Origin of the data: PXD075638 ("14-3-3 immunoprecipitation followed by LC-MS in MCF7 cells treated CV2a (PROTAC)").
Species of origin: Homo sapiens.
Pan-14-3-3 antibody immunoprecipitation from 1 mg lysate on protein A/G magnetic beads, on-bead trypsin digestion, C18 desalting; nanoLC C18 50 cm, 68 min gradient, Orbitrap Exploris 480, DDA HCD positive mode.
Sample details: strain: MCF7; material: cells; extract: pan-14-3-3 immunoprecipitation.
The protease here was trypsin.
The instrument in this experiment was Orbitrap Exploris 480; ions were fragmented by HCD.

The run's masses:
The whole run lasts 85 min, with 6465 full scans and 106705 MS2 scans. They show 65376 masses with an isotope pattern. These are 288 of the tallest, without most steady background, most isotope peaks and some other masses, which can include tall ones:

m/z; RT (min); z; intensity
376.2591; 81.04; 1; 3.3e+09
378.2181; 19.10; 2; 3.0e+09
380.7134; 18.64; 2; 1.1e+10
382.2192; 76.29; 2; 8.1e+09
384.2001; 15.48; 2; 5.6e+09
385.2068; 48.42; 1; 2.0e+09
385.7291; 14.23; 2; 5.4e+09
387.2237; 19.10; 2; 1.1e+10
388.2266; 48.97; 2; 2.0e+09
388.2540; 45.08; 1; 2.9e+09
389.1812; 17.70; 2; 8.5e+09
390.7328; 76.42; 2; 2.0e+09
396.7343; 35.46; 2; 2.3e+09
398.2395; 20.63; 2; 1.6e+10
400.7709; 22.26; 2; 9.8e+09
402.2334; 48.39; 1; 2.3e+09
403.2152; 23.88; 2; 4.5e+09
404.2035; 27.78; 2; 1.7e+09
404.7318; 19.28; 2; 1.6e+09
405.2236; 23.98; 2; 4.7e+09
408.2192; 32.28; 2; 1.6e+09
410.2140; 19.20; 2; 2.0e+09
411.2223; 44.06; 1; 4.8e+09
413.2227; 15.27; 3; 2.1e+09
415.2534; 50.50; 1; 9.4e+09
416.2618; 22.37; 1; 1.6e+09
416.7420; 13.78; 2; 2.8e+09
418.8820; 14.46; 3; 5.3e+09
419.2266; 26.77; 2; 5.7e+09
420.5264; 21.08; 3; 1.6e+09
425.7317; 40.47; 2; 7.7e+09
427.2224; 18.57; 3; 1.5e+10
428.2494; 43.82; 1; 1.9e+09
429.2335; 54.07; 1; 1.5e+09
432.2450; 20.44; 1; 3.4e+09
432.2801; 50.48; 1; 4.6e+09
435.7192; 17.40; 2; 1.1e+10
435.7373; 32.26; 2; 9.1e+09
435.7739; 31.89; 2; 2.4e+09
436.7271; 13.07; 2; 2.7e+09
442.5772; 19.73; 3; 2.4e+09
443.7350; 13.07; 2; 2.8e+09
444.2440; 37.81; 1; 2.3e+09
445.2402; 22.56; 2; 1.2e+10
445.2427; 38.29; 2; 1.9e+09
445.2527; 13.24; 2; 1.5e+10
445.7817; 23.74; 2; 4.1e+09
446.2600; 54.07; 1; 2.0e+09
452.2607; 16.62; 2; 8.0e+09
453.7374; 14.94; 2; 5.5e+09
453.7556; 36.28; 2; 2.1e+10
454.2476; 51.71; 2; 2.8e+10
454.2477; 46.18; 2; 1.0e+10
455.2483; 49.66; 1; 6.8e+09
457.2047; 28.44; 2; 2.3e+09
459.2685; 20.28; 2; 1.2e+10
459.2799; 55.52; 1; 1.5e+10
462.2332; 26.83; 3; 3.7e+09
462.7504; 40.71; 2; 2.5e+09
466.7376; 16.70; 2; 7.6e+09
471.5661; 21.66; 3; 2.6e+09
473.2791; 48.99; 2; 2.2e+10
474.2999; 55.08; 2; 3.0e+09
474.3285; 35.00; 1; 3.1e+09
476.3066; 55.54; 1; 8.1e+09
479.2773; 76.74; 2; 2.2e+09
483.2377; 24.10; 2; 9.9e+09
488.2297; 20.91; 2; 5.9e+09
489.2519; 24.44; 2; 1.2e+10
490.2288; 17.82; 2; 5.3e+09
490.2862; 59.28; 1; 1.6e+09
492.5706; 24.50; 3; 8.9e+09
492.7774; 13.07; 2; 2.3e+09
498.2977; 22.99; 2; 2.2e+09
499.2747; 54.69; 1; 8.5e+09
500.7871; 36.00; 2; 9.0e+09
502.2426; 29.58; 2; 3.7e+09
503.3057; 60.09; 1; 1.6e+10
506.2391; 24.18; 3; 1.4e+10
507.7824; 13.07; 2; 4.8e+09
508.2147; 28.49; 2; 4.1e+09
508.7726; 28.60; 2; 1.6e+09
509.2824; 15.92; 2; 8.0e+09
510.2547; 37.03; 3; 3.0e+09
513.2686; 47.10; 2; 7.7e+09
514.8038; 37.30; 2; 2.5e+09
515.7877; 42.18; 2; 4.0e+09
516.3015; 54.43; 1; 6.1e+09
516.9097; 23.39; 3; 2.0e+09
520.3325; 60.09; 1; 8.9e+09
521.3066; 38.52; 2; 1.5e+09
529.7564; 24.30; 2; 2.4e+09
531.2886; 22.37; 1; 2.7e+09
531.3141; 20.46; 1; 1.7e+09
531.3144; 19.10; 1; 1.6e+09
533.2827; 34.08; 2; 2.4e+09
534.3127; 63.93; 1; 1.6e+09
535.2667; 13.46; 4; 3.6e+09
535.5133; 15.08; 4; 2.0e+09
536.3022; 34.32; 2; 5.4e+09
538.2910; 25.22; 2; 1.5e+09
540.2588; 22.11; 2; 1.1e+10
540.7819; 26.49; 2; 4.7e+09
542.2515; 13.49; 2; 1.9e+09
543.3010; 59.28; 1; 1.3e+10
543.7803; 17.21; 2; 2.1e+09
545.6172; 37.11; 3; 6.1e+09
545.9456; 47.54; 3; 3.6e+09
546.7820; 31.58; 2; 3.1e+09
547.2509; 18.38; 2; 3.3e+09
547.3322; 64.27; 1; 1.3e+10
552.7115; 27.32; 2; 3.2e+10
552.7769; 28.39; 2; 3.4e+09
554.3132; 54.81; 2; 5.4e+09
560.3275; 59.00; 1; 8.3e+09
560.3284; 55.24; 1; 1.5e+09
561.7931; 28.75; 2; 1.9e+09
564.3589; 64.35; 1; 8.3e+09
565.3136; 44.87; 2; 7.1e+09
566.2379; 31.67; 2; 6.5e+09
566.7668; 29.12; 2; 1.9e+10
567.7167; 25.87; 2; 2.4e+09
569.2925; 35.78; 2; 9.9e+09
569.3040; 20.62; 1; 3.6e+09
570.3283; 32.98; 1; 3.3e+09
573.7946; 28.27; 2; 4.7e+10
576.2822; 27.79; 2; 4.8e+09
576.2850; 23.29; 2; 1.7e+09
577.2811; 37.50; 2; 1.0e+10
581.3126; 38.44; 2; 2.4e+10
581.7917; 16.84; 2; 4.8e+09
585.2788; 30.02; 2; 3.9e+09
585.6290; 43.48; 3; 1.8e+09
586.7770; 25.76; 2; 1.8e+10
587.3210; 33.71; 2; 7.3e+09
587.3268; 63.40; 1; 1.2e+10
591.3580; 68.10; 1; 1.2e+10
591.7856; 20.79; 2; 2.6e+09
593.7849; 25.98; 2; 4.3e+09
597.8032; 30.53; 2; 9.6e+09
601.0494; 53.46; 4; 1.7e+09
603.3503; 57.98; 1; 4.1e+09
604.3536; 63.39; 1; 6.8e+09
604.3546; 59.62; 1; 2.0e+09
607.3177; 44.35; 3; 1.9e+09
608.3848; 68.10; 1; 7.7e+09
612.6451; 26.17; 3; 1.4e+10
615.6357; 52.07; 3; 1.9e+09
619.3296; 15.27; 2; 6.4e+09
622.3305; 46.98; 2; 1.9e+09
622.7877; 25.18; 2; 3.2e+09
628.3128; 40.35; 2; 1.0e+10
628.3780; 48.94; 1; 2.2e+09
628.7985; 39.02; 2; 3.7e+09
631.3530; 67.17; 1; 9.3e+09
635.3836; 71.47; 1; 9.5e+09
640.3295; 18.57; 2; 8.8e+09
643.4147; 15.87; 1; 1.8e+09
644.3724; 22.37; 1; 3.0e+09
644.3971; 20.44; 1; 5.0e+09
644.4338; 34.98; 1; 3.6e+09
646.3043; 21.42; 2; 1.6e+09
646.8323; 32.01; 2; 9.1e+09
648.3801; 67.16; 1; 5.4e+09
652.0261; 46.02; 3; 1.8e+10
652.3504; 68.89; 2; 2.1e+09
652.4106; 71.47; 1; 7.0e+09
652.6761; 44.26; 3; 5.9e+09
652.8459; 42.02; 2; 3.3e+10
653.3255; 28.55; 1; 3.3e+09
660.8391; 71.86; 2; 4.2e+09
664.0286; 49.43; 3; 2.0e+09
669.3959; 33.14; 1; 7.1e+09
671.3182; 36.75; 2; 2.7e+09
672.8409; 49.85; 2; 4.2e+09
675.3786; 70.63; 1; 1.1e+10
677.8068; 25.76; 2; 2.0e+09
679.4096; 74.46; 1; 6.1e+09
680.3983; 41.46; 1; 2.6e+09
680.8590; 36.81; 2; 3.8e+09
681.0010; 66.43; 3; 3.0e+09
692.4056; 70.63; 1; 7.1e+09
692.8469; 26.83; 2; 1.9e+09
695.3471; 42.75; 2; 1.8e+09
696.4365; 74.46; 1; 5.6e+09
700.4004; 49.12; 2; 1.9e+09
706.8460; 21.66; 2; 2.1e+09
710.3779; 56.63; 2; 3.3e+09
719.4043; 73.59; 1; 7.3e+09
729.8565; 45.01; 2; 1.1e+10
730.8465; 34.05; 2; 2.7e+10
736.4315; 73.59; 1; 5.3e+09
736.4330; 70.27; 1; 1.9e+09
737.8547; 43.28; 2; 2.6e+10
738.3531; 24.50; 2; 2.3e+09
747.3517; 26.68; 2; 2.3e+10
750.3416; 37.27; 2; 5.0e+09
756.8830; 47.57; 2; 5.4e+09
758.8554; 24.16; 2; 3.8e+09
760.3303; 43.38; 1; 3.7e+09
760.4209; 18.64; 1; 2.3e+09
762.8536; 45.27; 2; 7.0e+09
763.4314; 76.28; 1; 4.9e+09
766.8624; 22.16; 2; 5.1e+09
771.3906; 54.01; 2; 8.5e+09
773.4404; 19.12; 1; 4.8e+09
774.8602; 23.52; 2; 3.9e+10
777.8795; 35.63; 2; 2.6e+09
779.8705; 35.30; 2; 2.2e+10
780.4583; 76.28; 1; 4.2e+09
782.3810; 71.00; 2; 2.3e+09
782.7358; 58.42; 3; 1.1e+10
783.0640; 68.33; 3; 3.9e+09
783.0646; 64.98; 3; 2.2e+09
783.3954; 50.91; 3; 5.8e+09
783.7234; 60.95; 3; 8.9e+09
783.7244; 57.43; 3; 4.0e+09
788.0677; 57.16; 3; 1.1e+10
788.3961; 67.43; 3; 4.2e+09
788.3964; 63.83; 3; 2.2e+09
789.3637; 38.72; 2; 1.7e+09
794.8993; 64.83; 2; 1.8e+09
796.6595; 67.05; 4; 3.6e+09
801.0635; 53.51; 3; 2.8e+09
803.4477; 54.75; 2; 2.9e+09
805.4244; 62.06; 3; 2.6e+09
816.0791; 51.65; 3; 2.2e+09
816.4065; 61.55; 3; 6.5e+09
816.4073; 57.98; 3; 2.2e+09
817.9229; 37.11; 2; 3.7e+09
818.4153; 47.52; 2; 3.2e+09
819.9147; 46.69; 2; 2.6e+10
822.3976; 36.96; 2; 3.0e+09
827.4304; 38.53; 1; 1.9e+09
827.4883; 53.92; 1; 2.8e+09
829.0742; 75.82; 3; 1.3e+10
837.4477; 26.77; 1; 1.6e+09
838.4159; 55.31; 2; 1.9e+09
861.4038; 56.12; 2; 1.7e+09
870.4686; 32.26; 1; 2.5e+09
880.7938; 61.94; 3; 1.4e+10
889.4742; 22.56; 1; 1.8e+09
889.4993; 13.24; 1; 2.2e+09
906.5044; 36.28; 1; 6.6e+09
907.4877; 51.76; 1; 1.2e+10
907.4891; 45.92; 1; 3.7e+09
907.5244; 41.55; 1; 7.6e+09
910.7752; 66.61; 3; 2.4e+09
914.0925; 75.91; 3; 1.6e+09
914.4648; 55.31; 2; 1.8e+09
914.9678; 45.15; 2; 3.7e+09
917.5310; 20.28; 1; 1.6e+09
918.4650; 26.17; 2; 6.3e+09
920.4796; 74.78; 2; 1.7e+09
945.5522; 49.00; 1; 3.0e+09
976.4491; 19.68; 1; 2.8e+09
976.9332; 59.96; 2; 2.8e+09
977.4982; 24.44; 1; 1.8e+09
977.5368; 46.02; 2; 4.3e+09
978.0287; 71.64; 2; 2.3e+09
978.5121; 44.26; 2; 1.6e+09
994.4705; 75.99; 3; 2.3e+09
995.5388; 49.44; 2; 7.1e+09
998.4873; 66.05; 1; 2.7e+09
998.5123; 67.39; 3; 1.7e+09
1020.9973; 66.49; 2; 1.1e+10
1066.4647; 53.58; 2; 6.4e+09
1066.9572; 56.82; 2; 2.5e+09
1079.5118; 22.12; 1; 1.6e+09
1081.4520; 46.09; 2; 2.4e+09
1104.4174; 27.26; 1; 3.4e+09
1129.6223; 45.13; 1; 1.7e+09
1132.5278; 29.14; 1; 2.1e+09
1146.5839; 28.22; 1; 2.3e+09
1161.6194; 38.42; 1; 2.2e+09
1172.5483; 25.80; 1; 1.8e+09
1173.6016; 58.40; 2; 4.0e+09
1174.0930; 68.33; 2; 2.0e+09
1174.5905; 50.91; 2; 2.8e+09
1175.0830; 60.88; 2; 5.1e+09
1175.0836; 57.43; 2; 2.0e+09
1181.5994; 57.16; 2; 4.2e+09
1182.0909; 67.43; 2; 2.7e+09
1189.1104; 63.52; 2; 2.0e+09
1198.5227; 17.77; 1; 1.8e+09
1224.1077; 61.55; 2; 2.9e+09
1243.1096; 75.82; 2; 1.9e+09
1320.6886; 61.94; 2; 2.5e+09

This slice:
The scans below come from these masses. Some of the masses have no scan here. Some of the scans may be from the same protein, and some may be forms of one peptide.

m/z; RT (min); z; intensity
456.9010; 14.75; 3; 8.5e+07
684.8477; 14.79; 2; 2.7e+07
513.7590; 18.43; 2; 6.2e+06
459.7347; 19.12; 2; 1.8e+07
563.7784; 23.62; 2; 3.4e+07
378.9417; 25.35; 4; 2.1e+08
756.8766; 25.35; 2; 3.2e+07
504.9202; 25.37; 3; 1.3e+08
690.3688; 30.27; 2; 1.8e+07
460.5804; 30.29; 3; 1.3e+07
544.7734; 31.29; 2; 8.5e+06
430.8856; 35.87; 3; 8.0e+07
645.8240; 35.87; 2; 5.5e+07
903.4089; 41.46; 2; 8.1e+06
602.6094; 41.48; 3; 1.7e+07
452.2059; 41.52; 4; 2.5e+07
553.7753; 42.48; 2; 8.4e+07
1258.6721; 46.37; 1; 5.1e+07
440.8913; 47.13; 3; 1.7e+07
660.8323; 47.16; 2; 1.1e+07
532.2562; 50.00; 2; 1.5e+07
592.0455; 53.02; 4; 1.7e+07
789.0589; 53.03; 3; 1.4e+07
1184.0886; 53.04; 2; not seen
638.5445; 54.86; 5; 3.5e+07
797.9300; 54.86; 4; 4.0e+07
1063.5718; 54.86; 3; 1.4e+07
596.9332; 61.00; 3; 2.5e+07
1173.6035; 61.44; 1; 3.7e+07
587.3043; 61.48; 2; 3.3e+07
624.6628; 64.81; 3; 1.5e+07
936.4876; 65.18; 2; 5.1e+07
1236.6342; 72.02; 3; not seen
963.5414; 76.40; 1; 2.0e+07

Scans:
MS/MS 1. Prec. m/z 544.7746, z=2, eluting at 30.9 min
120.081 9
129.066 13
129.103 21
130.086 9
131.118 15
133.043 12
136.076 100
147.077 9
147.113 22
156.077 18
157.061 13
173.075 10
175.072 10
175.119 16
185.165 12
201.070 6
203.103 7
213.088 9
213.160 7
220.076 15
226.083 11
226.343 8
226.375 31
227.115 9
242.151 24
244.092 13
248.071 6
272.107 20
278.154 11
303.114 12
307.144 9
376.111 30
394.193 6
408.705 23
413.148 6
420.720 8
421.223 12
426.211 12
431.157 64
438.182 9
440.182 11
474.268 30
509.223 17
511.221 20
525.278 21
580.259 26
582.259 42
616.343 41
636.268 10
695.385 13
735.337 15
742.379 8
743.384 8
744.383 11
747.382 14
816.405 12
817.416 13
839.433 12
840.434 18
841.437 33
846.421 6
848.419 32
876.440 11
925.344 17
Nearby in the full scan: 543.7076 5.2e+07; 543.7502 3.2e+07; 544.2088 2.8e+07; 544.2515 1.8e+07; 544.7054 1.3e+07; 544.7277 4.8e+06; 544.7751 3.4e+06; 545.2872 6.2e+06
Matched peaks: Y immonium = 136.076, y5+ = 525.278, y1+ = 156.077, y7+ = 695.385, y4+ = 426.211, y2+ = 227.115, b2-H2O+ = 213.088, a2+ = 203.103
Putative IDs:
  ETYGIVAQAH, 0.80
Protein: Echinoderm microtubule-associated protein-like 3 (EML3, Q32P44), if the peptide is right

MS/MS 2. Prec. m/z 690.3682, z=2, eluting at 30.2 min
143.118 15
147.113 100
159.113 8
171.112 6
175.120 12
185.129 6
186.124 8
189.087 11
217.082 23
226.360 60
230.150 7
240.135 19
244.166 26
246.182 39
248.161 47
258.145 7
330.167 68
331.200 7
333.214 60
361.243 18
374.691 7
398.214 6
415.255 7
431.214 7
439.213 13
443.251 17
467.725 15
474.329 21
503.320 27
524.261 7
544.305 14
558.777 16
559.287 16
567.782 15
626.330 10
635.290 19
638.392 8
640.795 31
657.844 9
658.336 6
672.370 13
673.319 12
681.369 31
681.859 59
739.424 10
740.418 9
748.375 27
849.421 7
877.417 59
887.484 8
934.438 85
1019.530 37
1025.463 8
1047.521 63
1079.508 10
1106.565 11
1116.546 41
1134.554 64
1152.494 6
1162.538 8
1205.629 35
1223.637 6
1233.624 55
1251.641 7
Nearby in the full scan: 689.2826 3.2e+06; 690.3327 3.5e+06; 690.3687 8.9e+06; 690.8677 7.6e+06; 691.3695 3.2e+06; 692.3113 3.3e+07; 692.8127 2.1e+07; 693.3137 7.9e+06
Matched peaks: y1+ = 147.113, b8+ = 934.438, b10+ = 1134.554, b9+ = 1047.521, y3+ = 333.214, b7+ = 877.417, p-NH3++ = 681.859, b11+ = 1233.624, b10-H2O+ = 1116.546, y2+ = 246.182, a9+ = 1019.530, y11-H2O+ = 1205.629, p-H2O++ = 681.369, y5+ = 503.320, b6+ = 748.375, internal GIS-H2O = 240.135, b5+ = 635.290, b10-H2O++ = 558.777, b8++ = 467.725, internal GI-CO = 143.118, b10++ = 567.782, b7++ = 439.213, a10+ = 1106.565, a7+ = 849.421, b6++ = 374.691, internal GIS = 258.145, b9++ = 524.261, y11+ = 1223.637, internal GI = 171.112
Putative IDs:
  RSNYNLEGISVK, 0.99
Protein: Echinoderm microtubule-associated protein-like 3 (EML3, Q32P44)

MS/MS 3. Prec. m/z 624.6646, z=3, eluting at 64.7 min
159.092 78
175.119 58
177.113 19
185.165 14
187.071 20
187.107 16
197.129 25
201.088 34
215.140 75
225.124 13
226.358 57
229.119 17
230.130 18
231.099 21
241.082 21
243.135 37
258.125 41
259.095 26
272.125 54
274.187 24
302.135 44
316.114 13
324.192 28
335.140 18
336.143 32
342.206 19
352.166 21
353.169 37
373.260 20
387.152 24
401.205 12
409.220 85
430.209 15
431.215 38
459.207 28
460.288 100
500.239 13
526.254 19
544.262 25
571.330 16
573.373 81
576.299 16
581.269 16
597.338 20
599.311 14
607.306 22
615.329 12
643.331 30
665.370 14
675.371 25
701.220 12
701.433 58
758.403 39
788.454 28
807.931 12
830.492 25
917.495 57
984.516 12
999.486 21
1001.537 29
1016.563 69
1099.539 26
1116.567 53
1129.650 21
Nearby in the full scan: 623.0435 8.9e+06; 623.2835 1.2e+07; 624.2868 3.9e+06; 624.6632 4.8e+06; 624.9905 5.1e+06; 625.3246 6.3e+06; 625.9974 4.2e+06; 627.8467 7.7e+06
Matched peaks: y4+ = 460.288, y5+ = 573.373, a2+ = 215.140, y6+ = 701.433, y1+ = 175.119, y10+ = 1116.567, internal VSD = 302.135, b2+ = 243.135, b6+ = 643.331, y9+ = 1001.537, b3-H2O+ = 324.192, y10-NH3+ = 1099.539, b5+ = 544.262, y2+ = 274.187, y3+ = 373.260, b3+ = 342.206, b5-H2O+ = 526.254, b2-H2O+ = 225.124, internal VSDV = 401.205, y9-NH3+ = 984.516, y11++ = 615.329
Putative IDs:
  EIVSDVIDGNEQLSVVR, 0.99
Protein: Echinoderm microtubule-associated protein-like 3 (EML3, Q32P44)

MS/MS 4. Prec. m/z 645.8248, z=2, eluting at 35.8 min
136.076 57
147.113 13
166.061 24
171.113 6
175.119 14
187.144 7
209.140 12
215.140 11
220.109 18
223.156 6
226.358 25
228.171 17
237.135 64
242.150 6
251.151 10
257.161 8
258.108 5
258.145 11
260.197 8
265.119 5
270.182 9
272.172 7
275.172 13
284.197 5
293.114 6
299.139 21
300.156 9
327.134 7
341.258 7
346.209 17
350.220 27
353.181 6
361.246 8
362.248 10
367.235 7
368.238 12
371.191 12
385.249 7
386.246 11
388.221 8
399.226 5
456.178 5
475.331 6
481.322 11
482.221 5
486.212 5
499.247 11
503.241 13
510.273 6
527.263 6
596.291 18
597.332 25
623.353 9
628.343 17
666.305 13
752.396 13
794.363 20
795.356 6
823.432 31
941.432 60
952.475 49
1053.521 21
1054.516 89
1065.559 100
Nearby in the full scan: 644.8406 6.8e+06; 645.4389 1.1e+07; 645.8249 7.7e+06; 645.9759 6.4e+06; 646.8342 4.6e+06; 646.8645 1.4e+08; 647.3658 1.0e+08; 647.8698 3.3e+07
Matched peaks: y8+ = 1054.516, b2+ = 237.135, y7+ = 941.432, Y immonium = 136.076, b3+ = 350.220, y6+ = 794.363, y9++ = 596.291, y1+ = 175.119, y5+ = 666.305, y4+ = 503.241, a2+ = 209.140, y4-NH3+ = 486.212
Putative IDs:
  VHLFQYPC[Carbamidomethyl]AR, 0.99
Protein: Echinoderm microtubule-associated protein-like 3 (EML3, Q32P44)

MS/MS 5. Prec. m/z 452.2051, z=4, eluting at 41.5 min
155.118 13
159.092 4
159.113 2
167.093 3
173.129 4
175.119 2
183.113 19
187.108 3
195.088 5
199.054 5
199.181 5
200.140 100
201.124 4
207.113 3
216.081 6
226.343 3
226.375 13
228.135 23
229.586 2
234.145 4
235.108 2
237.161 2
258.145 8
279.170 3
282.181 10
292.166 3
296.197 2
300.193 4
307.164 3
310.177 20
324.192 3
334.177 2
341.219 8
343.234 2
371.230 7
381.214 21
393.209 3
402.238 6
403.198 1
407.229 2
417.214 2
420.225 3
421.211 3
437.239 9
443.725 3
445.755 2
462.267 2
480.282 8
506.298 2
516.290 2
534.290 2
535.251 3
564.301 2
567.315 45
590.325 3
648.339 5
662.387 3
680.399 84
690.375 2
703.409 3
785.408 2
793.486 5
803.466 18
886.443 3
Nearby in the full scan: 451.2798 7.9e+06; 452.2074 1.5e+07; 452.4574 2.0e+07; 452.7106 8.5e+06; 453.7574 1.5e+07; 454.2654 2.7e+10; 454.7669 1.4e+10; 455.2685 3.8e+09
Matched peaks: y5+ = 648.339, y2+ = 234.145, W immonium = 159.092, y7+ = 886.443, y3+ = 420.225, y4+ = 535.251, y7++ = 443.725, y3-NH3+ = 403.198
Putative IDs:
  C[Carbamidomethyl]MGHSSFITHLDWSK, 0.90
Protein: Echinoderm microtubule-associated protein-like 3 (EML3, Q32P44)

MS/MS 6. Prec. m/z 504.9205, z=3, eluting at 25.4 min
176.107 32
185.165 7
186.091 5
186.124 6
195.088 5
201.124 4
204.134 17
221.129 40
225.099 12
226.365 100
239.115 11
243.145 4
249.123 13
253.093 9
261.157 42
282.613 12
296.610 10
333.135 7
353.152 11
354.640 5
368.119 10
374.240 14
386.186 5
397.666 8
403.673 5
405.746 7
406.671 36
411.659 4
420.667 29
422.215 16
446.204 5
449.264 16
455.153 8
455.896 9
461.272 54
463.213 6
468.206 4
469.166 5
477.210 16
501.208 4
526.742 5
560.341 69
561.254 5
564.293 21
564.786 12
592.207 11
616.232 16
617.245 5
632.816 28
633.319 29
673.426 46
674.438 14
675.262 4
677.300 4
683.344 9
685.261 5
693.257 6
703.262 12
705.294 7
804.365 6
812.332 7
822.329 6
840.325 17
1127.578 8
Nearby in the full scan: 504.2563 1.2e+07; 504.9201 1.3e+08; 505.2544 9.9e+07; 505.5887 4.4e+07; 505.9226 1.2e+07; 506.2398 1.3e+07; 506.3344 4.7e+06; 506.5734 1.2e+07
Matched peaks: y6+ = 560.341, y5+ = 461.272, y7+ = 673.426, y3+ = 261.157, a2+ = 221.129, b7++ = 420.667, y12++ isotope = 633.319, y12++ = 632.816, y11++ = 564.293, y2+ = 204.134, b7+ = 840.325, y9++ = 449.264, b8++ = 477.210, y12+++ = 422.215, b5+ = 616.232, y4+ = 374.240, b2+ = 249.123, b6+ = 703.262, internal SH = 225.099, internal TH = 239.115, internal HDD = 368.119, internal HD = 253.093, y13+++ = 455.896, y13++ = 683.344, internal HDDS = 455.153, y11+ = 1127.578, y8++ = 405.746, a7+ = 812.332, b7-H2O+ = 822.329, y2-H2O+ = 186.124, b3+ = 386.186, b6-H2O+ = 685.261, internal THDD = 469.166, b10-H2O++ = 561.254, b9++ = 526.742, b4+ = 501.208, b7-H2O++ = 411.659, internal SL = 201.124, y3-H2O+ = 243.145, b8-H2O++ = 468.206
Putative IDs:
  FTHDDSHLVSLGGK, 0.99
Protein: Echinoderm microtubule-associated protein-like 3 (EML3, Q32P44)

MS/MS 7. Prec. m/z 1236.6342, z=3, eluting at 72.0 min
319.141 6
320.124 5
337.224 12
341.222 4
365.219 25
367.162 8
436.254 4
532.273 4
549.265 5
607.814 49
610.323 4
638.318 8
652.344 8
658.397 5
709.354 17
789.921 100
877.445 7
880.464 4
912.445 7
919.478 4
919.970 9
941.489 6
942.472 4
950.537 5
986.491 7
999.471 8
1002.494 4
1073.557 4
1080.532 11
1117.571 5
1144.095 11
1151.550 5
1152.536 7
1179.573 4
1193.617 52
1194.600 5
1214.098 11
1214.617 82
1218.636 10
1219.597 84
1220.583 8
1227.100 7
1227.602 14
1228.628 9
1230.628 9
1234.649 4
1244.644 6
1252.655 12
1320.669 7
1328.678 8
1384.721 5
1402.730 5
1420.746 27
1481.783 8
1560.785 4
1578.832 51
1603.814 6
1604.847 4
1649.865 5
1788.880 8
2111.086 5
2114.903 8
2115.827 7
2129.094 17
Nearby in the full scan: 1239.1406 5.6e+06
Matched peaks: y15++ = 789.921, y11+ = 1214.617, y15+ = 1578.832, y11++ = 607.814, b15+ = 1420.746, internal PPGL = 365.219, b23+ = 2129.094, b13+ = 1252.655, y23++ = 1144.095, p-NH3+++ = 1230.628, y14+ = 1481.783, internal PPGD = 367.162, y10+ = 1117.571, b15-H2O+ = 1402.730, y16+ = 1649.865, y13+ = 1384.721, b23-H2O+ = 2111.086, b9+ = 950.537, y6+ = 658.397, y8+ = 919.478, b3+ = 341.222, internal PPSSLQ = 610.323, b13-H2O+ = 1234.649
Putative IDs:
  LQVPPSSLQGSGTPAPPGDSLAAPPGLPPTC[Carbamidomethyl]TPSLVSR at M+1, 0.90
Protein: Echinoderm microtubule-associated protein-like 3 (EML3, Q32P44)

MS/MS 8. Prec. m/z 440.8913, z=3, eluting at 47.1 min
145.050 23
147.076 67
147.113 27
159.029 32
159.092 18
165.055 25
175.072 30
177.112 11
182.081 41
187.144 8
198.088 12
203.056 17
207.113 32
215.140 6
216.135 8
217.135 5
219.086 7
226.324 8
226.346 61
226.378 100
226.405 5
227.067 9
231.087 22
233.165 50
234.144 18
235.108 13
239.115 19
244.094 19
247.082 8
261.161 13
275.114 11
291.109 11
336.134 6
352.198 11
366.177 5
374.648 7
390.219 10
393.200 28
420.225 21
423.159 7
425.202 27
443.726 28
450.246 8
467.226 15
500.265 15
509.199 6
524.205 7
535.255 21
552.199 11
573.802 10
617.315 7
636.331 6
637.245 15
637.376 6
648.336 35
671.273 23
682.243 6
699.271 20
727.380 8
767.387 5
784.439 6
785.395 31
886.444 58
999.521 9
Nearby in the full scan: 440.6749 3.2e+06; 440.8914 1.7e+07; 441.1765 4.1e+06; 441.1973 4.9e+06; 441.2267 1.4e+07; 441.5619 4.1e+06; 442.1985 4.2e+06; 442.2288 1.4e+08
Relative to scan 5, the neutral mass is about 485.14 Da lighter. The peaks in common include scan 5's y2+, y3+, y4+, y5+, y7+ and y7++.
Matched peaks: a2+ = 147.076, y7+ = 886.444, y5+ = 648.336, y6+ = 785.395, b2+ = 175.072, y7++ = 443.726, y6++ = 393.200, y1+ = 147.113, y3+ = 420.225, y4+ = 535.255, y2+ = 234.144, W immonium = 159.092, internal THLD = 467.226, y8++ = 500.265, internal ITH = 352.198, y9++ = 573.802, y8+ = 999.521, y2-H2O+ = 216.135, y10++ = 617.315, internal HLD = 366.177, y6-H2O+ = 767.387
Putative IDs:
  SSFITHLDWSK, 0.99
Protein: Echinoderm microtubule-associated protein-like 3 (EML3, Q32P44)

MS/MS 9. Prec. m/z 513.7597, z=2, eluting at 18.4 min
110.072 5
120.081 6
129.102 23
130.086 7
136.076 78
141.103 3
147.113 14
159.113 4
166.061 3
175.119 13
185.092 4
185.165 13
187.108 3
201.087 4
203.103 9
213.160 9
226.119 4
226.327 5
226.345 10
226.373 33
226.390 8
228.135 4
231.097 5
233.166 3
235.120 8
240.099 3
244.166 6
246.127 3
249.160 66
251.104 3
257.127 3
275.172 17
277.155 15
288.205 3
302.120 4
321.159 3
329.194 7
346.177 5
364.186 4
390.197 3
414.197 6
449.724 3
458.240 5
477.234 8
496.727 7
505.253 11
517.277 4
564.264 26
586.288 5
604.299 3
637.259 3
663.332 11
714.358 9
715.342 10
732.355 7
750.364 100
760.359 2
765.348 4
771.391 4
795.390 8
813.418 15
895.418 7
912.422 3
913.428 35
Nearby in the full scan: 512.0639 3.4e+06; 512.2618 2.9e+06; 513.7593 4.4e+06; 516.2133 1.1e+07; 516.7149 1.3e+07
Matched peaks: y8+ = 750.364, Y immonium = 136.076, a2+ = 249.160, y9+ = 913.428, y6+ = 564.264, y1-H2O+ = 129.102, y3+ = 275.172, b2+ = 277.155, y1+ = 147.113, y7+ = 663.332, y5+ = 477.234, y9-H2O+ = 895.418, y1-NH3+ = 130.086, y8-H2O+ = 732.355, b3-H2O+ = 346.177, internal SV-CO = 159.113, b3+ = 364.186, y4+ = 390.197, internal YS = 251.104, internal SV = 187.108
Putative IDs:
  IYSVSSDGAK, 0.99
Protein: Echinoderm microtubule-associated protein-like 3 (EML3, Q32P44)

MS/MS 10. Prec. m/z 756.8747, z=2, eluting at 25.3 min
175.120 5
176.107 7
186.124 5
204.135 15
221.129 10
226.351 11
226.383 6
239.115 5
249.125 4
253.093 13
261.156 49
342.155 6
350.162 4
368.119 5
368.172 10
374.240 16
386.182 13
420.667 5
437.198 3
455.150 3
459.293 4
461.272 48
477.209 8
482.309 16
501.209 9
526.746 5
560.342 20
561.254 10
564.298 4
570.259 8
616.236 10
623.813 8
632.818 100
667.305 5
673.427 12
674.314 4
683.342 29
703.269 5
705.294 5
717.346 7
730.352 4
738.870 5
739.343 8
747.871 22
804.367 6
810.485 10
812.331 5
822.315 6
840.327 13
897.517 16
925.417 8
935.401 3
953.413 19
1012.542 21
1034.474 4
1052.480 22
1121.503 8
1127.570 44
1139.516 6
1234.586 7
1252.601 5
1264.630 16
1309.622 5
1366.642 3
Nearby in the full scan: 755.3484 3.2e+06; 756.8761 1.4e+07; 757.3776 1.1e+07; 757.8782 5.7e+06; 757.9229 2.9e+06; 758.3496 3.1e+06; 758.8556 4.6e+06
The same neutral mass as scan 6, at another charge and at about the same time. Recurring here: that scan's y3+, y4+, y5+, y6+, y7+, y11+, y12++ and y13++.
Matched peaks: y12++ = 632.818, y3+ = 261.156, y5+ = 461.272, y11+ = 1127.570, y13++ = 683.342, b9+ = 1052.480, p-H2O++ = 747.871, y10+ = 1012.542, y6+ = 560.342, b8+ = 953.413, y4+ = 374.240, y9+ = 897.517, y12+ = 1264.630, y2+ = 204.135, internal HD = 253.093, b3+ = 386.182, b7+ = 840.327, y7+ = 673.427, y8+ = 810.485, b5+ = 616.236, b10-H2O++ = 561.254, a2+ = 221.129, b3-H2O+ = 368.172, b4+ = 501.209, a8+ = 925.417, b10++ = 570.259, b8++ = 477.209, b10-H2O+ = 1121.503, y12-H2O++ = 623.813, b11-H2O+ = 1234.586, b10+ = 1139.516, b7-H2O+ = 822.315, b6+ = 703.269, a7+ = 812.331, internal TH = 239.115, b12+ = 1309.622, b7++ = 420.667, internal HDD = 368.119, b9++ = 526.746, y2-H2O+ = 186.124, b11+ = 1252.601, b2+ = 249.125, b9-H2O+ = 1034.474, b13+ = 1366.642, b8-H2O+ = 935.401, internal HDDS = 455.150
Putative IDs:
  FTHDDSHLVSLGGK, 0.99
Protein: Echinoderm microtubule-associated protein-like 3 (EML3, Q32P44)

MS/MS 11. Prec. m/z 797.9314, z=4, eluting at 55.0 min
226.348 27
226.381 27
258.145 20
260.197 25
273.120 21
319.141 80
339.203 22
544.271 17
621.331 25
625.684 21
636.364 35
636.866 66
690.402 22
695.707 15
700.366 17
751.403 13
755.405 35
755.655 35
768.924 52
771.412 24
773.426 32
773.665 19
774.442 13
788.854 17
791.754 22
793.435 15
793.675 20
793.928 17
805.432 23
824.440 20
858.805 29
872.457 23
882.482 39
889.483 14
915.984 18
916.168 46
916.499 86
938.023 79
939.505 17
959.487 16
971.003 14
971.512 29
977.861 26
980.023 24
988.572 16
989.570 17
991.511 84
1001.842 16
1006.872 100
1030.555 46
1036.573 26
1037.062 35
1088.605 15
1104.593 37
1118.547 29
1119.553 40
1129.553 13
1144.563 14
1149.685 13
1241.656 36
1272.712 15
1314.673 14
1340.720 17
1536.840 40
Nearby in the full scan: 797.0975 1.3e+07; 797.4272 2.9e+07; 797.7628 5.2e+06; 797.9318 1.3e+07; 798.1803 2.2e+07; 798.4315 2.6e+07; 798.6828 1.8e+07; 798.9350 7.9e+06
Matched peaks: y28+++ = 1006.872, y25+++ isotope = 916.499, y8+ = 991.511, y16++ = 938.023, y13++ = 768.924, y29+++ = 1030.555, y25+++ = 916.168, y13+ = 1536.840, y24+++ = 882.482, y9+ = 1104.593, y10+ = 1241.656, y28++++ isotope = 755.655, y28++++ = 755.405, y23+++ = 858.805, y27+++ = 977.861, y10++ = 621.331, y2+ = 260.197, y7+ = 805.432, y6+ = 690.402, internal PLQ = 339.203, internal SGQ = 273.120, y16+++ = 625.684, y14-NH3++ = 824.440, b3+ = 258.145, p-NH3++++ = 793.675, b19-H2O++ = 915.984, y11+ = 1340.720, p-NH3++++ isotope = 793.928, b6+ = 544.271, b21+++ = 695.707, p-H2O++++ = 793.435, b14+ = 1314.673, b12+ = 1129.553
Putative IDs:
  VASGQTAGVDKDGKPLQPVVHIWDSETLLK, 0.99
Protein: Echinoderm microtubule-associated protein-like 3 (EML3, Q32P44)

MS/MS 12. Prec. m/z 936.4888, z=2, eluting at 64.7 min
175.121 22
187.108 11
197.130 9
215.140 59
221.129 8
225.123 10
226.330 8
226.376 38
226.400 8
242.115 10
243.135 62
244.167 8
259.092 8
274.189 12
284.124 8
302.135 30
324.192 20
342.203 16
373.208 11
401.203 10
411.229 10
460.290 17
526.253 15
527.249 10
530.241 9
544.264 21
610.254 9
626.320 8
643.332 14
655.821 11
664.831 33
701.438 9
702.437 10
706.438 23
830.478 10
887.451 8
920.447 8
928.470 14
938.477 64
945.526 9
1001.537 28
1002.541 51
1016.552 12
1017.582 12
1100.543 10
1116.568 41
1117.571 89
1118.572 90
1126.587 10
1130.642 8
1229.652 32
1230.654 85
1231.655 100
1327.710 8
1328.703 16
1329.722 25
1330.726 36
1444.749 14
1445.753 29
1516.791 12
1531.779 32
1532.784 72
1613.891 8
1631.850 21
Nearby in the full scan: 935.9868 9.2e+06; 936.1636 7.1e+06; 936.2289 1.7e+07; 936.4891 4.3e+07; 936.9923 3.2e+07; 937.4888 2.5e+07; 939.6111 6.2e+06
Same neutral mass as scan 3, in a different charge state and at about the same time. Recurring here: scan 3's b5+, b6+, y1+, y2+, y4+, y6+, y9+ and y10+.
Matched peaks: b2+ = 243.135, a2+ = 215.140, y10+ = 1116.568, y11+ = 1229.652, internal VSD = 302.135, y9+ = 1001.537, y1+ = 175.121, b5+ = 544.264, b3-H2O+ = 324.192, y4+ = 460.290, b3+ = 342.203, b5-H2O+ = 526.253, b6+ = 643.332, b9+ = 928.470, y2+ = 274.189, internal VSDV = 401.203, b2-H2O+ = 225.123, b4-H2O+ = 411.229, y7+ = 830.478, y6+ = 701.438, internal VSD-H2O = 284.124
Putative IDs:
  EIVSDVIDGNEQLSVVR, 0.99
Protein: Echinoderm microtubule-associated protein-like 3 (EML3, Q32P44)

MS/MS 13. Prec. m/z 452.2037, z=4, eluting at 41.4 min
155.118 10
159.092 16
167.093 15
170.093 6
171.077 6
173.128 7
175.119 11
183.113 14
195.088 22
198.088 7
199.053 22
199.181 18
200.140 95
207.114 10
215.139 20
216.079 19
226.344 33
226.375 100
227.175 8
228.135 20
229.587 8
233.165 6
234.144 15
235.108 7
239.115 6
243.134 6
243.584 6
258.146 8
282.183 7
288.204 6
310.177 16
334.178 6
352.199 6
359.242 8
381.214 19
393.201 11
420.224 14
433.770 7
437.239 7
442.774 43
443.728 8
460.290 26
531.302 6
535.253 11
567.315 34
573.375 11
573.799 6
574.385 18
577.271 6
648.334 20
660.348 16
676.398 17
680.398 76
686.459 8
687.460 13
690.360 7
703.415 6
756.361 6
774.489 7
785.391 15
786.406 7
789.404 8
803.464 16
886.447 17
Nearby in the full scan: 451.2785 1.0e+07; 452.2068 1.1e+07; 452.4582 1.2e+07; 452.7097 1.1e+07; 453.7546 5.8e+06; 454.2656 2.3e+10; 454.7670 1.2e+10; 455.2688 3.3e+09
Same precursor as scan 5 and at about the same time. The peaks in common include scan 5's y2+, y3+, y4+, y5+, y7+ and y7++.
Matched peaks: y5+ = 648.334, y7+ = 886.447, W immonium = 159.092, y6+ = 785.391, y2+ = 234.144, y3+ = 420.224, y6++ = 393.201, y4+ = 535.253, y7++ = 443.728, b4++ = 243.584, y9++ = 573.799
Putative IDs:
  C[Carbamidomethyl]MGHSSFITHLDWSK, 0.90
Protein: Echinoderm microtubule-associated protein-like 3 (EML3, Q32P44)

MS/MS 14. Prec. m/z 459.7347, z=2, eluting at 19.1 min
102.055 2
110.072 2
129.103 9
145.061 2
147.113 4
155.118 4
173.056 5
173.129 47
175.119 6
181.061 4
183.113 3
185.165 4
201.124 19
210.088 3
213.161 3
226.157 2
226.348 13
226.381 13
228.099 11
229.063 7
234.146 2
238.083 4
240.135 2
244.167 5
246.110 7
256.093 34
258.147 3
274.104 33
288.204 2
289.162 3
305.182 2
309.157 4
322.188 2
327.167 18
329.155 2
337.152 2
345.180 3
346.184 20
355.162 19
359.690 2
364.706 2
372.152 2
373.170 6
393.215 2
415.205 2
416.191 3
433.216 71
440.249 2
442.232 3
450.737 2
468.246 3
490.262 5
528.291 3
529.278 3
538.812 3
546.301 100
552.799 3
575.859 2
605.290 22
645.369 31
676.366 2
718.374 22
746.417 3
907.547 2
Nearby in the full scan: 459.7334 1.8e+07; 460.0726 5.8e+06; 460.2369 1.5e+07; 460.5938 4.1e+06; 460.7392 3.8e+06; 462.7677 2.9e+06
Matched peaks: y6+ = 546.301, y5+ = 433.216, internal TV-CO = 173.129, b3-H2O+ = 256.093, b3+ = 274.104, y7+ = 645.369, y4+ = 346.184, b4-H2O+ = 355.162, internal TV = 201.124, a3+ = 246.110, b4+ = 373.170, y1+ = 175.119, b2+ = 173.056, internal VL-CO = 185.165, y6-H2O+ = 528.291, internal TV-H2O = 183.113, a4+ = 345.180, y8+ = 746.417, internal GTV = 258.147, y5-NH3+ = 416.191, y3+ = 289.162, b5-H2O+ = 468.246, y6-NH3+ = 529.278, internal VL = 213.161, internal GTV-H2O = 240.135, y4-NH3+ = 329.155, y8-H2O++ = 364.706, a2+ = 145.061, y9-H2O++ = 393.215, y5-H2O+ = 415.205
Putative IDs:
  DGTVLSGGGR, 0.99
Protein: Echinoderm microtubule-associated protein-like 3 (EML3, Q32P44)

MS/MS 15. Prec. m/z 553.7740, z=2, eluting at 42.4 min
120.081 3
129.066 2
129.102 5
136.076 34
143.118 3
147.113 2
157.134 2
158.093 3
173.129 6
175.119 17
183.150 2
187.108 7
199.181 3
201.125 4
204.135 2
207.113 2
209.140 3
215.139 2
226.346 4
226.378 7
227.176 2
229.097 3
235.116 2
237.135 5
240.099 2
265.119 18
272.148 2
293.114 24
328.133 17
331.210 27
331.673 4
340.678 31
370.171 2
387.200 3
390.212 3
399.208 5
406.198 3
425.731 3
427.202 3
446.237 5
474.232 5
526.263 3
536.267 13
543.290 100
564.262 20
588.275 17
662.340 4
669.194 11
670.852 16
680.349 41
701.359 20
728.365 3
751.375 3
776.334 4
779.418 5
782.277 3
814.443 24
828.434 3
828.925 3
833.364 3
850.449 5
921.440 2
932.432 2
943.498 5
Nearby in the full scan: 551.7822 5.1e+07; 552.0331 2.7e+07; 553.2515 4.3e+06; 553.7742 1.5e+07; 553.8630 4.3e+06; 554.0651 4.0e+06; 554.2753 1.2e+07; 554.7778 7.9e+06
Matched peaks: y5+ = 543.290, y6+ = 680.349, y6++ = 340.678, y3+ = 331.210, b5+ = 564.262, y1+ = 175.119, b3+ = 328.133, a5+ = 536.267, y8+ = 850.449, y7+ = 779.418, y4+ = 446.237, a4+ = 399.208, internal VH = 237.135, y6-H2O++ = 331.673, b7+ = 776.334, y6-H2O+ = 662.340, y7++ = 390.212, y5-NH3+ = 526.263, b4+ = 427.202, y1-NH3+ = 158.093, y8++ = 425.731, b8+ = 833.364, internal VH-CO = 209.140, b9+ = 932.432, y5++ = 272.148
Putative IDs:
  C[Pyro-carbamidomethyl]LAVHPDGVR, 0.75
Protein: Echinoderm microtubule-associated protein-like 3 (EML3, Q32P44), if the peptide is right

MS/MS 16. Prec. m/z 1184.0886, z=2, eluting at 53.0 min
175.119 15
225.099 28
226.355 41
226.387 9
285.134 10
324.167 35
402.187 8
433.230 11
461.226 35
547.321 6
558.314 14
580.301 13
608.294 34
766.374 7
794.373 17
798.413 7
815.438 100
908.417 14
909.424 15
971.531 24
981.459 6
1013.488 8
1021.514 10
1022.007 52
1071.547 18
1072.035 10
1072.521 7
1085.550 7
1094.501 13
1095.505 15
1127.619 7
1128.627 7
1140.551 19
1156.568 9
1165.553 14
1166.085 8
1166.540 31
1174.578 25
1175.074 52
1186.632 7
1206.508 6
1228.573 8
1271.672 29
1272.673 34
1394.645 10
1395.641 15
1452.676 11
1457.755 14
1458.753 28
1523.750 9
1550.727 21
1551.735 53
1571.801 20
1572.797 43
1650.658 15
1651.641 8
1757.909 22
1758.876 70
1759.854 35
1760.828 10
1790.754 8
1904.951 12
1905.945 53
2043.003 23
Matched peaks: y8+ = 815.438, b14+ isotope = 1551.735, y18+ isotope = 1905.945, y19++ isotope = 1022.007, p-NH3++ isotope = 1175.074, y16+ isotope = 1572.797, b3+ = 324.167, b4+ = 461.226, y14+ isotope = 1272.673, b5+ = 608.294, y14+ = 1271.672, b2+ = 225.099, y15+ isotope = 1458.753, p-NH3++ = 1174.578, y10+ = 971.531, b14+ = 1550.727, y16+ = 1571.801, b6+ = 794.373, b12+ isotope = 1395.641, b7+ isotope = 909.424, b8+ isotope = 1095.505, y1+ = 175.119, y15+ = 1457.755, b7+ = 908.417, a5+ = 580.301, b8+ = 1094.501, y18+ = 1904.951, a4+ = 433.230, y19++ = 1021.514, b12+ = 1394.645, y12+ isotope = 1128.627, y8-NH3+ = 798.413, y12+ = 1127.619, y5+ = 547.321
Putative IDs:
  SHVHFWNWSGGVGVPGNGTLTR at M+2, 0.99
Protein: Echinoderm microtubule-associated protein-like 3 (EML3, Q32P44)

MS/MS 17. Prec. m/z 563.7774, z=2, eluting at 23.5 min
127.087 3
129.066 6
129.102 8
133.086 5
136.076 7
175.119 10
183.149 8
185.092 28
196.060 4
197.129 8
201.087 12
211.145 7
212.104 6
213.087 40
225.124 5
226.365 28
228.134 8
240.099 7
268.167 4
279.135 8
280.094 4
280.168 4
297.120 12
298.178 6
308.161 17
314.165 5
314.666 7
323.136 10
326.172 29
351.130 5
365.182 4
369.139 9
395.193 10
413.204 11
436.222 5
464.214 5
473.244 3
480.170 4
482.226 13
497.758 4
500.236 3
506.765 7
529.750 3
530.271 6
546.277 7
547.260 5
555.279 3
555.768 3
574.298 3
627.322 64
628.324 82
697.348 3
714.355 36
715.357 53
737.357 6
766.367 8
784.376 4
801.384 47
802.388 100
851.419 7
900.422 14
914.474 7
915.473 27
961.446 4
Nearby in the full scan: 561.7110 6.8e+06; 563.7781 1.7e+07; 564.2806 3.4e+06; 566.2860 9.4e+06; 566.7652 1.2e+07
Matched peaks: y7+ = 627.322, y9+ = 801.384, b2+ = 213.087, y8+ = 714.355, b3+ = 326.172, a2+ = 185.092, b3-H2O+ = 308.161, b5-H2O+ = 482.226, b4+ = 413.204, b4-H2O+ = 395.193, y1+ = 175.119, y10+ = 914.474, y6+ = 530.271, internal PGG = 212.104, a3+ = 298.178, y7++ = 314.165, y11-NH3++ = 497.758, y5+ = 473.244, b5+ = 500.236
Putative IDs:
  DPLSSPGGPGSR, 0.99
Protein: Echinoderm microtubule-associated protein-like 3 (EML3, Q32P44)

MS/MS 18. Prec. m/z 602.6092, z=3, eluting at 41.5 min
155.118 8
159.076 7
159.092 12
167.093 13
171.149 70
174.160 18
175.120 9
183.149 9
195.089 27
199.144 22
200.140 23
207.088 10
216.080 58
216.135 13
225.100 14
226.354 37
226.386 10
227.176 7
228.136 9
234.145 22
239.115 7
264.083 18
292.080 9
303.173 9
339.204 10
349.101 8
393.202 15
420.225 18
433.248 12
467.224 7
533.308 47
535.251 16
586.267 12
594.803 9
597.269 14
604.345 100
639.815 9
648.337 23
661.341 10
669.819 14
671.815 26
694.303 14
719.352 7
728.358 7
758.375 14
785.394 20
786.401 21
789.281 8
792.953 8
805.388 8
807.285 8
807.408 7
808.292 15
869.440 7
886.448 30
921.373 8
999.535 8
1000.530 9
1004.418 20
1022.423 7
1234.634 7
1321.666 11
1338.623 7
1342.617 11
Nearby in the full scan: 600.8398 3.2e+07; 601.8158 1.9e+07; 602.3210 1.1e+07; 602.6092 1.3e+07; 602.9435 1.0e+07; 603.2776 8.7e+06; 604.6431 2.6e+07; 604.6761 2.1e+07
The same neutral mass as scan 5, in a different charge state and at about the same time. Recurring here: that scan's y2+, y3+, y4+, y5+ and y7+.
Matched peaks: y7+ = 886.448, y5+ = 648.337, y2+ = 234.145, y6+ = 785.394, y3+ = 420.225, a2+ = 264.083, y4+ = 535.251, y6++ = 393.202, y2-H2O+ = 216.135, W immonium = 159.092, y8+ isotope = 1000.530, b2+ = 292.080, b7+ = 807.285, b3+ = 349.101, b7-H2O+ = 789.281, y8+ = 999.535, internal THLD = 467.224
Putative IDs:
  C[Carbamidomethyl]MGHSSFITHLDWSK, 0.99
Protein: Echinoderm microtubule-associated protein-like 3 (EML3, Q32P44)

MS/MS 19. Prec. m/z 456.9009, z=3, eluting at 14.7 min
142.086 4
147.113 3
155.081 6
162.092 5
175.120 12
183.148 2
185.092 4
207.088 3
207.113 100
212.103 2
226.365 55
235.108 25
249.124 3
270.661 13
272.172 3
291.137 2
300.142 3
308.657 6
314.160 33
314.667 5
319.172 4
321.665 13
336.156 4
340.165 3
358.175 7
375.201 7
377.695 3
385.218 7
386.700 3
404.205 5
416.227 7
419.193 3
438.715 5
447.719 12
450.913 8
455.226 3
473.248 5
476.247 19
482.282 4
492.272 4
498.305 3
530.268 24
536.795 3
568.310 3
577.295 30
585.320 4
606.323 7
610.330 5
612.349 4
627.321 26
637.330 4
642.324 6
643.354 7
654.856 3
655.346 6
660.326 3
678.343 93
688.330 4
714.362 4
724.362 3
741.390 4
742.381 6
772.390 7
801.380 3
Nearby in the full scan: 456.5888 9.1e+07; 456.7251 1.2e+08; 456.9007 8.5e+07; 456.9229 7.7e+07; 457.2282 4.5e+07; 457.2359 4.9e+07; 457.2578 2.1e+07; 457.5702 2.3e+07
Relative to scan 17, the neutral mass is about 242.14 Da heavier. Recurring here: that scan's y1+, y5+, y6+, y7+, y7++, y8+ and y9+. Moved by the same mass: scan 17's b2+ to 455.226 (b5+ here), b3+ to 568.310 (b6+ here), b4+ to 655.346 (b7+ here), b5+ to 742.381 (b8+ here).
Matched peaks: y7++ = 314.160, y7+ = 627.321, y6+ = 530.268, y1+ = 175.120, b4+ = 358.175, y4+ = 416.227, b7+ = 655.346, b8+ = 742.381, y5+ = 473.248, y8+ = 714.362, y3+ = 319.172, b7-H2O+ = 637.330, b6+ = 568.310, y9+ = 801.380, b5+ = 455.226, b4-H2O+ = 340.165, b8-H2O+ = 724.362, internal PGG = 212.103
Putative IDs:
  GGKDPLSSPGGPGSR, 0.99
Protein: Echinoderm microtubule-associated protein-like 3 (EML3, Q32P44)

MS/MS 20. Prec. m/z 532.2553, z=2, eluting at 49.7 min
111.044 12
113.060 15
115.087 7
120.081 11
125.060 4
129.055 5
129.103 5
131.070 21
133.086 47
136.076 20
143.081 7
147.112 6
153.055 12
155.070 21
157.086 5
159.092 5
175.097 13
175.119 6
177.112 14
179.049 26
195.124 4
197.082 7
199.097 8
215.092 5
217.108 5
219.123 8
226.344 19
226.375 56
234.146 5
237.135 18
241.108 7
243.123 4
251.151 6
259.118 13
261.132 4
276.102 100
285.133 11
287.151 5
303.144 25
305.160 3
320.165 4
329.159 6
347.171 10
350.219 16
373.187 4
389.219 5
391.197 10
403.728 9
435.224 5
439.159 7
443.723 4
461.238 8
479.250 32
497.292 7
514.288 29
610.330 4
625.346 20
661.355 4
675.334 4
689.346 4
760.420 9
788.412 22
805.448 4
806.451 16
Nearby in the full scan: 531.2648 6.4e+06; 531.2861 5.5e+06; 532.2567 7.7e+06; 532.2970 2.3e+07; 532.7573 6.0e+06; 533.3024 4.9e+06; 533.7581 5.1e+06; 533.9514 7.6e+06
Relative to scan 4, this peptide measures about 227.14 Da lighter. Recurring here: scan 4's b2+ and b3+. Moved by the same mass: that scan's y4+ to 276.102 (y2+ here).
Matched peaks: y2+ = 276.102, y1+ = 179.049, b6+ = 788.412, Y immonium = 136.076, b5+ = 625.346, b2+ = 237.135, b3+ = 350.219, F immonium = 120.081, a6+ = 760.420, b2-H2O+ = 219.123, b4+ = 497.292, internal LFQ = 389.219
Putative IDs:
  VHLFQYPC[Carbamidomethyl], 0.99
Protein: Echinoderm microtubule-associated protein-like 3 (EML3, Q32P44) (or a close relative)

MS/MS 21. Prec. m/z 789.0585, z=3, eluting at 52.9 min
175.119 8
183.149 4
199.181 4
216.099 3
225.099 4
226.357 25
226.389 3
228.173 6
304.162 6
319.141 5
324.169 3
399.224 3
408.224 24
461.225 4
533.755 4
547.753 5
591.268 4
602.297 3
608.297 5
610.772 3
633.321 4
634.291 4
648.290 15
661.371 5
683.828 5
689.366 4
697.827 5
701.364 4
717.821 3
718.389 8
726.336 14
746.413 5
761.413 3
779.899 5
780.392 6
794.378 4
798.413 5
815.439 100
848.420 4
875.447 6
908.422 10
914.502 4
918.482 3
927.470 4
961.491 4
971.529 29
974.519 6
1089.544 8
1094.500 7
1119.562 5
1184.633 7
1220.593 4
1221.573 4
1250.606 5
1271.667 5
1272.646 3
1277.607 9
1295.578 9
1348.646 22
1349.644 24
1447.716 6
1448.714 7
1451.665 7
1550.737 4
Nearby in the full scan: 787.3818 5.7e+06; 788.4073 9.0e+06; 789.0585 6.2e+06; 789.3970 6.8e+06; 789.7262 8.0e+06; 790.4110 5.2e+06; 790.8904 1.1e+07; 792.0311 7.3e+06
Matched peaks: y8+ = 815.439, y10+ = 971.529, y8++ = 408.224, b11++ = 648.290, b13++ = 726.336, b7+ = 908.422, b11+ = 1295.578, y7+ = 718.389, y1+ = 175.119, y13+ = 1184.633, b13+ = 1451.665, b8+ = 1094.500, b5+ = 608.297, y8-NH3+ = 798.413, b8++ = 547.753, y6+ = 661.371, b12++ = 697.827, y14+ = 1271.667, b2+ = 225.099, b9++ = 591.268, b6+ = 794.378, y9+ = 914.502, y7-NH3+ = 701.364, b4+ = 461.225, b14+ = 1550.737, b13-NH3++ = 717.821, b3+ = 324.169, b10-H2O++ = 610.772, y8-H2O++ = 399.224
Putative IDs:
  SHVHFWNWSGGVGVPGNGTLTR, 0.99
Protein: Echinoderm microtubule-associated protein-like 3 (EML3, Q32P44)
Likely co-fragmented peptide: KVAGMDVELTVEER (2+, m/z 788.41): b2+ = 228.173, y2+ = 304.162, b6+ = 602.297, y5+ = 633.321, y7+ = 875.447, y8+ = 974.519, y9+ = 1089.544, y10+ = 1220.593, b12+ = 1272.646, y11+ = 1277.607, y12+ = 1348.646, y13+ = 1447.716

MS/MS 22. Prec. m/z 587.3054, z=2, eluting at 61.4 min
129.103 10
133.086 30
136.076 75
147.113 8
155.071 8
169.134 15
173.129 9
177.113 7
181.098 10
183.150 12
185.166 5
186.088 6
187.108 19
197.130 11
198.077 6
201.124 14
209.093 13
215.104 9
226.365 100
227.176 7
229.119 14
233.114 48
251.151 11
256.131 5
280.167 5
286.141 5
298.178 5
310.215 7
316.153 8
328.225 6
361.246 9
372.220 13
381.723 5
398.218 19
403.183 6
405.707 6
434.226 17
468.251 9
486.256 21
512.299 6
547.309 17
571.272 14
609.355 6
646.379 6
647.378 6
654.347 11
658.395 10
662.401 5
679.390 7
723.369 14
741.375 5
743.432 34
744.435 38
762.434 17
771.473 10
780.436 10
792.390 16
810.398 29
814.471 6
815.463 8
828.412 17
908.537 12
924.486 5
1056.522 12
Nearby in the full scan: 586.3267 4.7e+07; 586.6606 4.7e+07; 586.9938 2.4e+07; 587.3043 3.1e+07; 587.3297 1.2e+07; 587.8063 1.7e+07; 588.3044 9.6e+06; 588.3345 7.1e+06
Matched peaks: y2+ = 233.114, b9-H2O+ = 810.398, b5+ = 486.256, b9+ = 828.412, b8-H2O+ = 723.369, internal PASSLD = 571.272, b11+ = 1056.522, b7+ = 654.347, b2-H2O+ = 181.098, b5-H2O+ = 468.251, y2-H2O+ = 215.104, internal SLD = 316.153, internal SSLD = 403.183, internal PSL = 298.178, b3+ = 286.141, b8+ = 741.375, internal SPA = 256.131, internal PSL-H2O = 280.167
Putative IDs:
  TPSLSPASSLDV, 0.98
Protein: Echinoderm microtubule-associated protein-like 3 (EML3, Q32P44)
Likely co-fragmented peptide: IHFPLATYAPVISAEK (3+, m/z 586.33): y1+ = 147.113, b2+ = 251.151, b3+ = 398.218, y4+ = 434.226, y5+ = 547.309, y6+ = 646.379, b6+ = 679.390, y7+ = 743.432, y8+ = 814.471

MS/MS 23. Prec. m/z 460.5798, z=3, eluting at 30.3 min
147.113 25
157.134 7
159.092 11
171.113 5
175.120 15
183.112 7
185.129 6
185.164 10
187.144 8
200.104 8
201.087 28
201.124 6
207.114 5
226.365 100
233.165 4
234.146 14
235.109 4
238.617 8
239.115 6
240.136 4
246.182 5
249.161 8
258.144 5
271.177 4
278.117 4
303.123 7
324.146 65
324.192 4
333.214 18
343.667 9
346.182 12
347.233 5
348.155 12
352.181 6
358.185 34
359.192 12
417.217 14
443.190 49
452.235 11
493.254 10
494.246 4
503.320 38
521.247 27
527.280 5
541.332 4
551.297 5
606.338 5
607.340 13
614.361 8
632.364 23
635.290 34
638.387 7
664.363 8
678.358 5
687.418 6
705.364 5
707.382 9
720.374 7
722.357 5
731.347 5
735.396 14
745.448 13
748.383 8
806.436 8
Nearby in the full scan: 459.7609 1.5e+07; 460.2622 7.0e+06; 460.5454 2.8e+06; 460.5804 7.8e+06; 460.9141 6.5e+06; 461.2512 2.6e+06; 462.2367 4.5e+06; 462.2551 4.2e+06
Same neutral mass as scan 2, in a different charge state and at about the same time. Shared peaks include scan 2's b5+, b6+, y1+, y2+, y3+ and y5+.
Matched peaks: y5+ = 503.320, b3+ = 358.185, b5+ = 635.290, b4+ = 521.247, y1+ = 147.113, y6+ = 632.364, y3+ = 333.214, y7+ = 745.448, a4+ = 493.254, b6+ = 748.383, internal GIS = 258.144, b6-NH3+ = 731.347, y2+ = 246.182, internal GIS-H2O = 240.136
Putative IDs:
  RSNYNLEGISVK, 0.99
Protein: Echinoderm microtubule-associated protein-like 3 (EML3, Q32P44)

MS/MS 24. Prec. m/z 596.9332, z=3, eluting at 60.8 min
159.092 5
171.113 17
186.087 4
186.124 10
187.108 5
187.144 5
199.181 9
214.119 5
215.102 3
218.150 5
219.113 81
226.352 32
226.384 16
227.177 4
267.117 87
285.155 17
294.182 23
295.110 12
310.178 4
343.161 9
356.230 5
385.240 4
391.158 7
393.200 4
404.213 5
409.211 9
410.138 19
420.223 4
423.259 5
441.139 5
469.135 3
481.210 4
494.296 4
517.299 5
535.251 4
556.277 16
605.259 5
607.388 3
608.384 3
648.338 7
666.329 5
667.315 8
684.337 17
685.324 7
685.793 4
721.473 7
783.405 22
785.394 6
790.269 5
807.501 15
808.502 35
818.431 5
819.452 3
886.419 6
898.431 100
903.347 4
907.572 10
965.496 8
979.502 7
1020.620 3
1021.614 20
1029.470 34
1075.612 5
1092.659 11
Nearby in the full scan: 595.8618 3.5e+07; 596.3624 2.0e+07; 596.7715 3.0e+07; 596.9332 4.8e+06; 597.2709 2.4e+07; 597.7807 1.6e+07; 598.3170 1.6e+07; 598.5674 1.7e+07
Matched peaks: y5+ = 648.338, y6+ = 785.394, W immonium = 159.092, a4+ = 441.139, b7+ = 790.269, b8+ = 903.347, y4+ = 535.251, y6++ = 393.200, y3+ = 420.223, b4+ = 469.135
Putative IDs:
  C[Pyro-carbamidomethyl]MGHSSFITHLDWSK, 0.35
Protein: Echinoderm microtubule-associated protein-like 3 (EML3, Q32P44), if the peptide is right

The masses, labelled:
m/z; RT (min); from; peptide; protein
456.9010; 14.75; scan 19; GGKDPLSSPGGPGSR; EML3
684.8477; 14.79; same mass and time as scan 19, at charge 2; GGKDPLSSPGGPGSR; EML3
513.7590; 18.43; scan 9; IYSVSSDGAK; EML3
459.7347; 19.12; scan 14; DGTVLSGGGR; EML3
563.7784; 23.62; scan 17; DPLSSPGGPGSR; EML3
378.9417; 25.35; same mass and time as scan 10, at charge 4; FTHDDSHLVSLGGK; EML3
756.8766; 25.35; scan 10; FTHDDSHLVSLGGK; EML3
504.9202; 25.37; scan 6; FTHDDSHLVSLGGK; EML3
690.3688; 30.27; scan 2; RSNYNLEGISVK; EML3
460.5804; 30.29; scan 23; RSNYNLEGISVK; EML3
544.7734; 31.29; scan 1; ETYGIVAQAH (uncertain); EML3, if the peptide is right
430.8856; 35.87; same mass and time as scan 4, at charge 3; VHLFQYPC[Carbamidomethyl]AR; EML3
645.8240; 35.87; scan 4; VHLFQYPC[Carbamidomethyl]AR; EML3
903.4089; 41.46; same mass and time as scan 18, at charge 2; C[Carbamidomethyl]MGHSSFITHLDWSK; EML3
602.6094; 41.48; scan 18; C[Carbamidomethyl]MGHSSFITHLDWSK; EML3
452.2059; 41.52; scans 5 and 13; C[Carbamidomethyl]MGHSSFITHLDWSK; EML3
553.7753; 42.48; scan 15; C[Pyro-carbamidomethyl]LAVHPDGVR (uncertain); EML3, if the peptide is right
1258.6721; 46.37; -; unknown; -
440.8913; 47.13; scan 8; SSFITHLDWSK; EML3
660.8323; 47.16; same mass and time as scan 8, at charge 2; SSFITHLDWSK; EML3
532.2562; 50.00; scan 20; VHLFQYPC[Carbamidomethyl]; EML3 (or a close relative)
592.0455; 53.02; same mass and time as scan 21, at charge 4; SHVHFWNWSGGVGVPGNGTLTR; EML3
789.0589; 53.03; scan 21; SHVHFWNWSGGVGVPGNGTLTR; EML3
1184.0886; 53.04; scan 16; SHVHFWNWSGGVGVPGNGTLTR at M+2; EML3
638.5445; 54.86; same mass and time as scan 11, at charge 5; VASGQTAGVDKDGKPLQPVVHIWDSETLLK; EML3
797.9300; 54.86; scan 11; VASGQTAGVDKDGKPLQPVVHIWDSETLLK; EML3
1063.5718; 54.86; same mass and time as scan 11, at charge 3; VASGQTAGVDKDGKPLQPVVHIWDSETLLK; EML3
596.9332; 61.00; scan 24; C[Pyro-carbamidomethyl]MGHSSFITHLDWSK (only a guess); EML3, if the peptide is right
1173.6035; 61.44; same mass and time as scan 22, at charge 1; TPSLSPASSLDV; EML3
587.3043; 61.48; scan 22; TPSLSPASSLDV; EML3
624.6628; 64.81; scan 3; EIVSDVIDGNEQLSVVR; EML3
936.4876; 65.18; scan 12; EIVSDVIDGNEQLSVVR; EML3
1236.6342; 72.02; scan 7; LQVPPSSLQGSGTPAPPGDSLAAPPGLPPTC[Carbamidomethyl]TPSLVSR at M+1; EML3
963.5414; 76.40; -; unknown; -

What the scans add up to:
- Scans 2, 3, 4, 5, 6, 7, 8, 9, 10, 11, 12, 13, 14, 16, 17, 18, 19, 20, 21, 22 and 23: 15 peptides of Echinoderm microtubule-associated protein-like 3 (EML3, Q32P44). These scans cover residues 46-83, 191-217, 320-349, 427-448, 525-534, 671-687, 706-715, 722-736, 818-827, 847-860 and 885-896 of its 896 residues. 1 of the peptides could also come from a close relative. Scans 1, 15 and 24 may belong here too.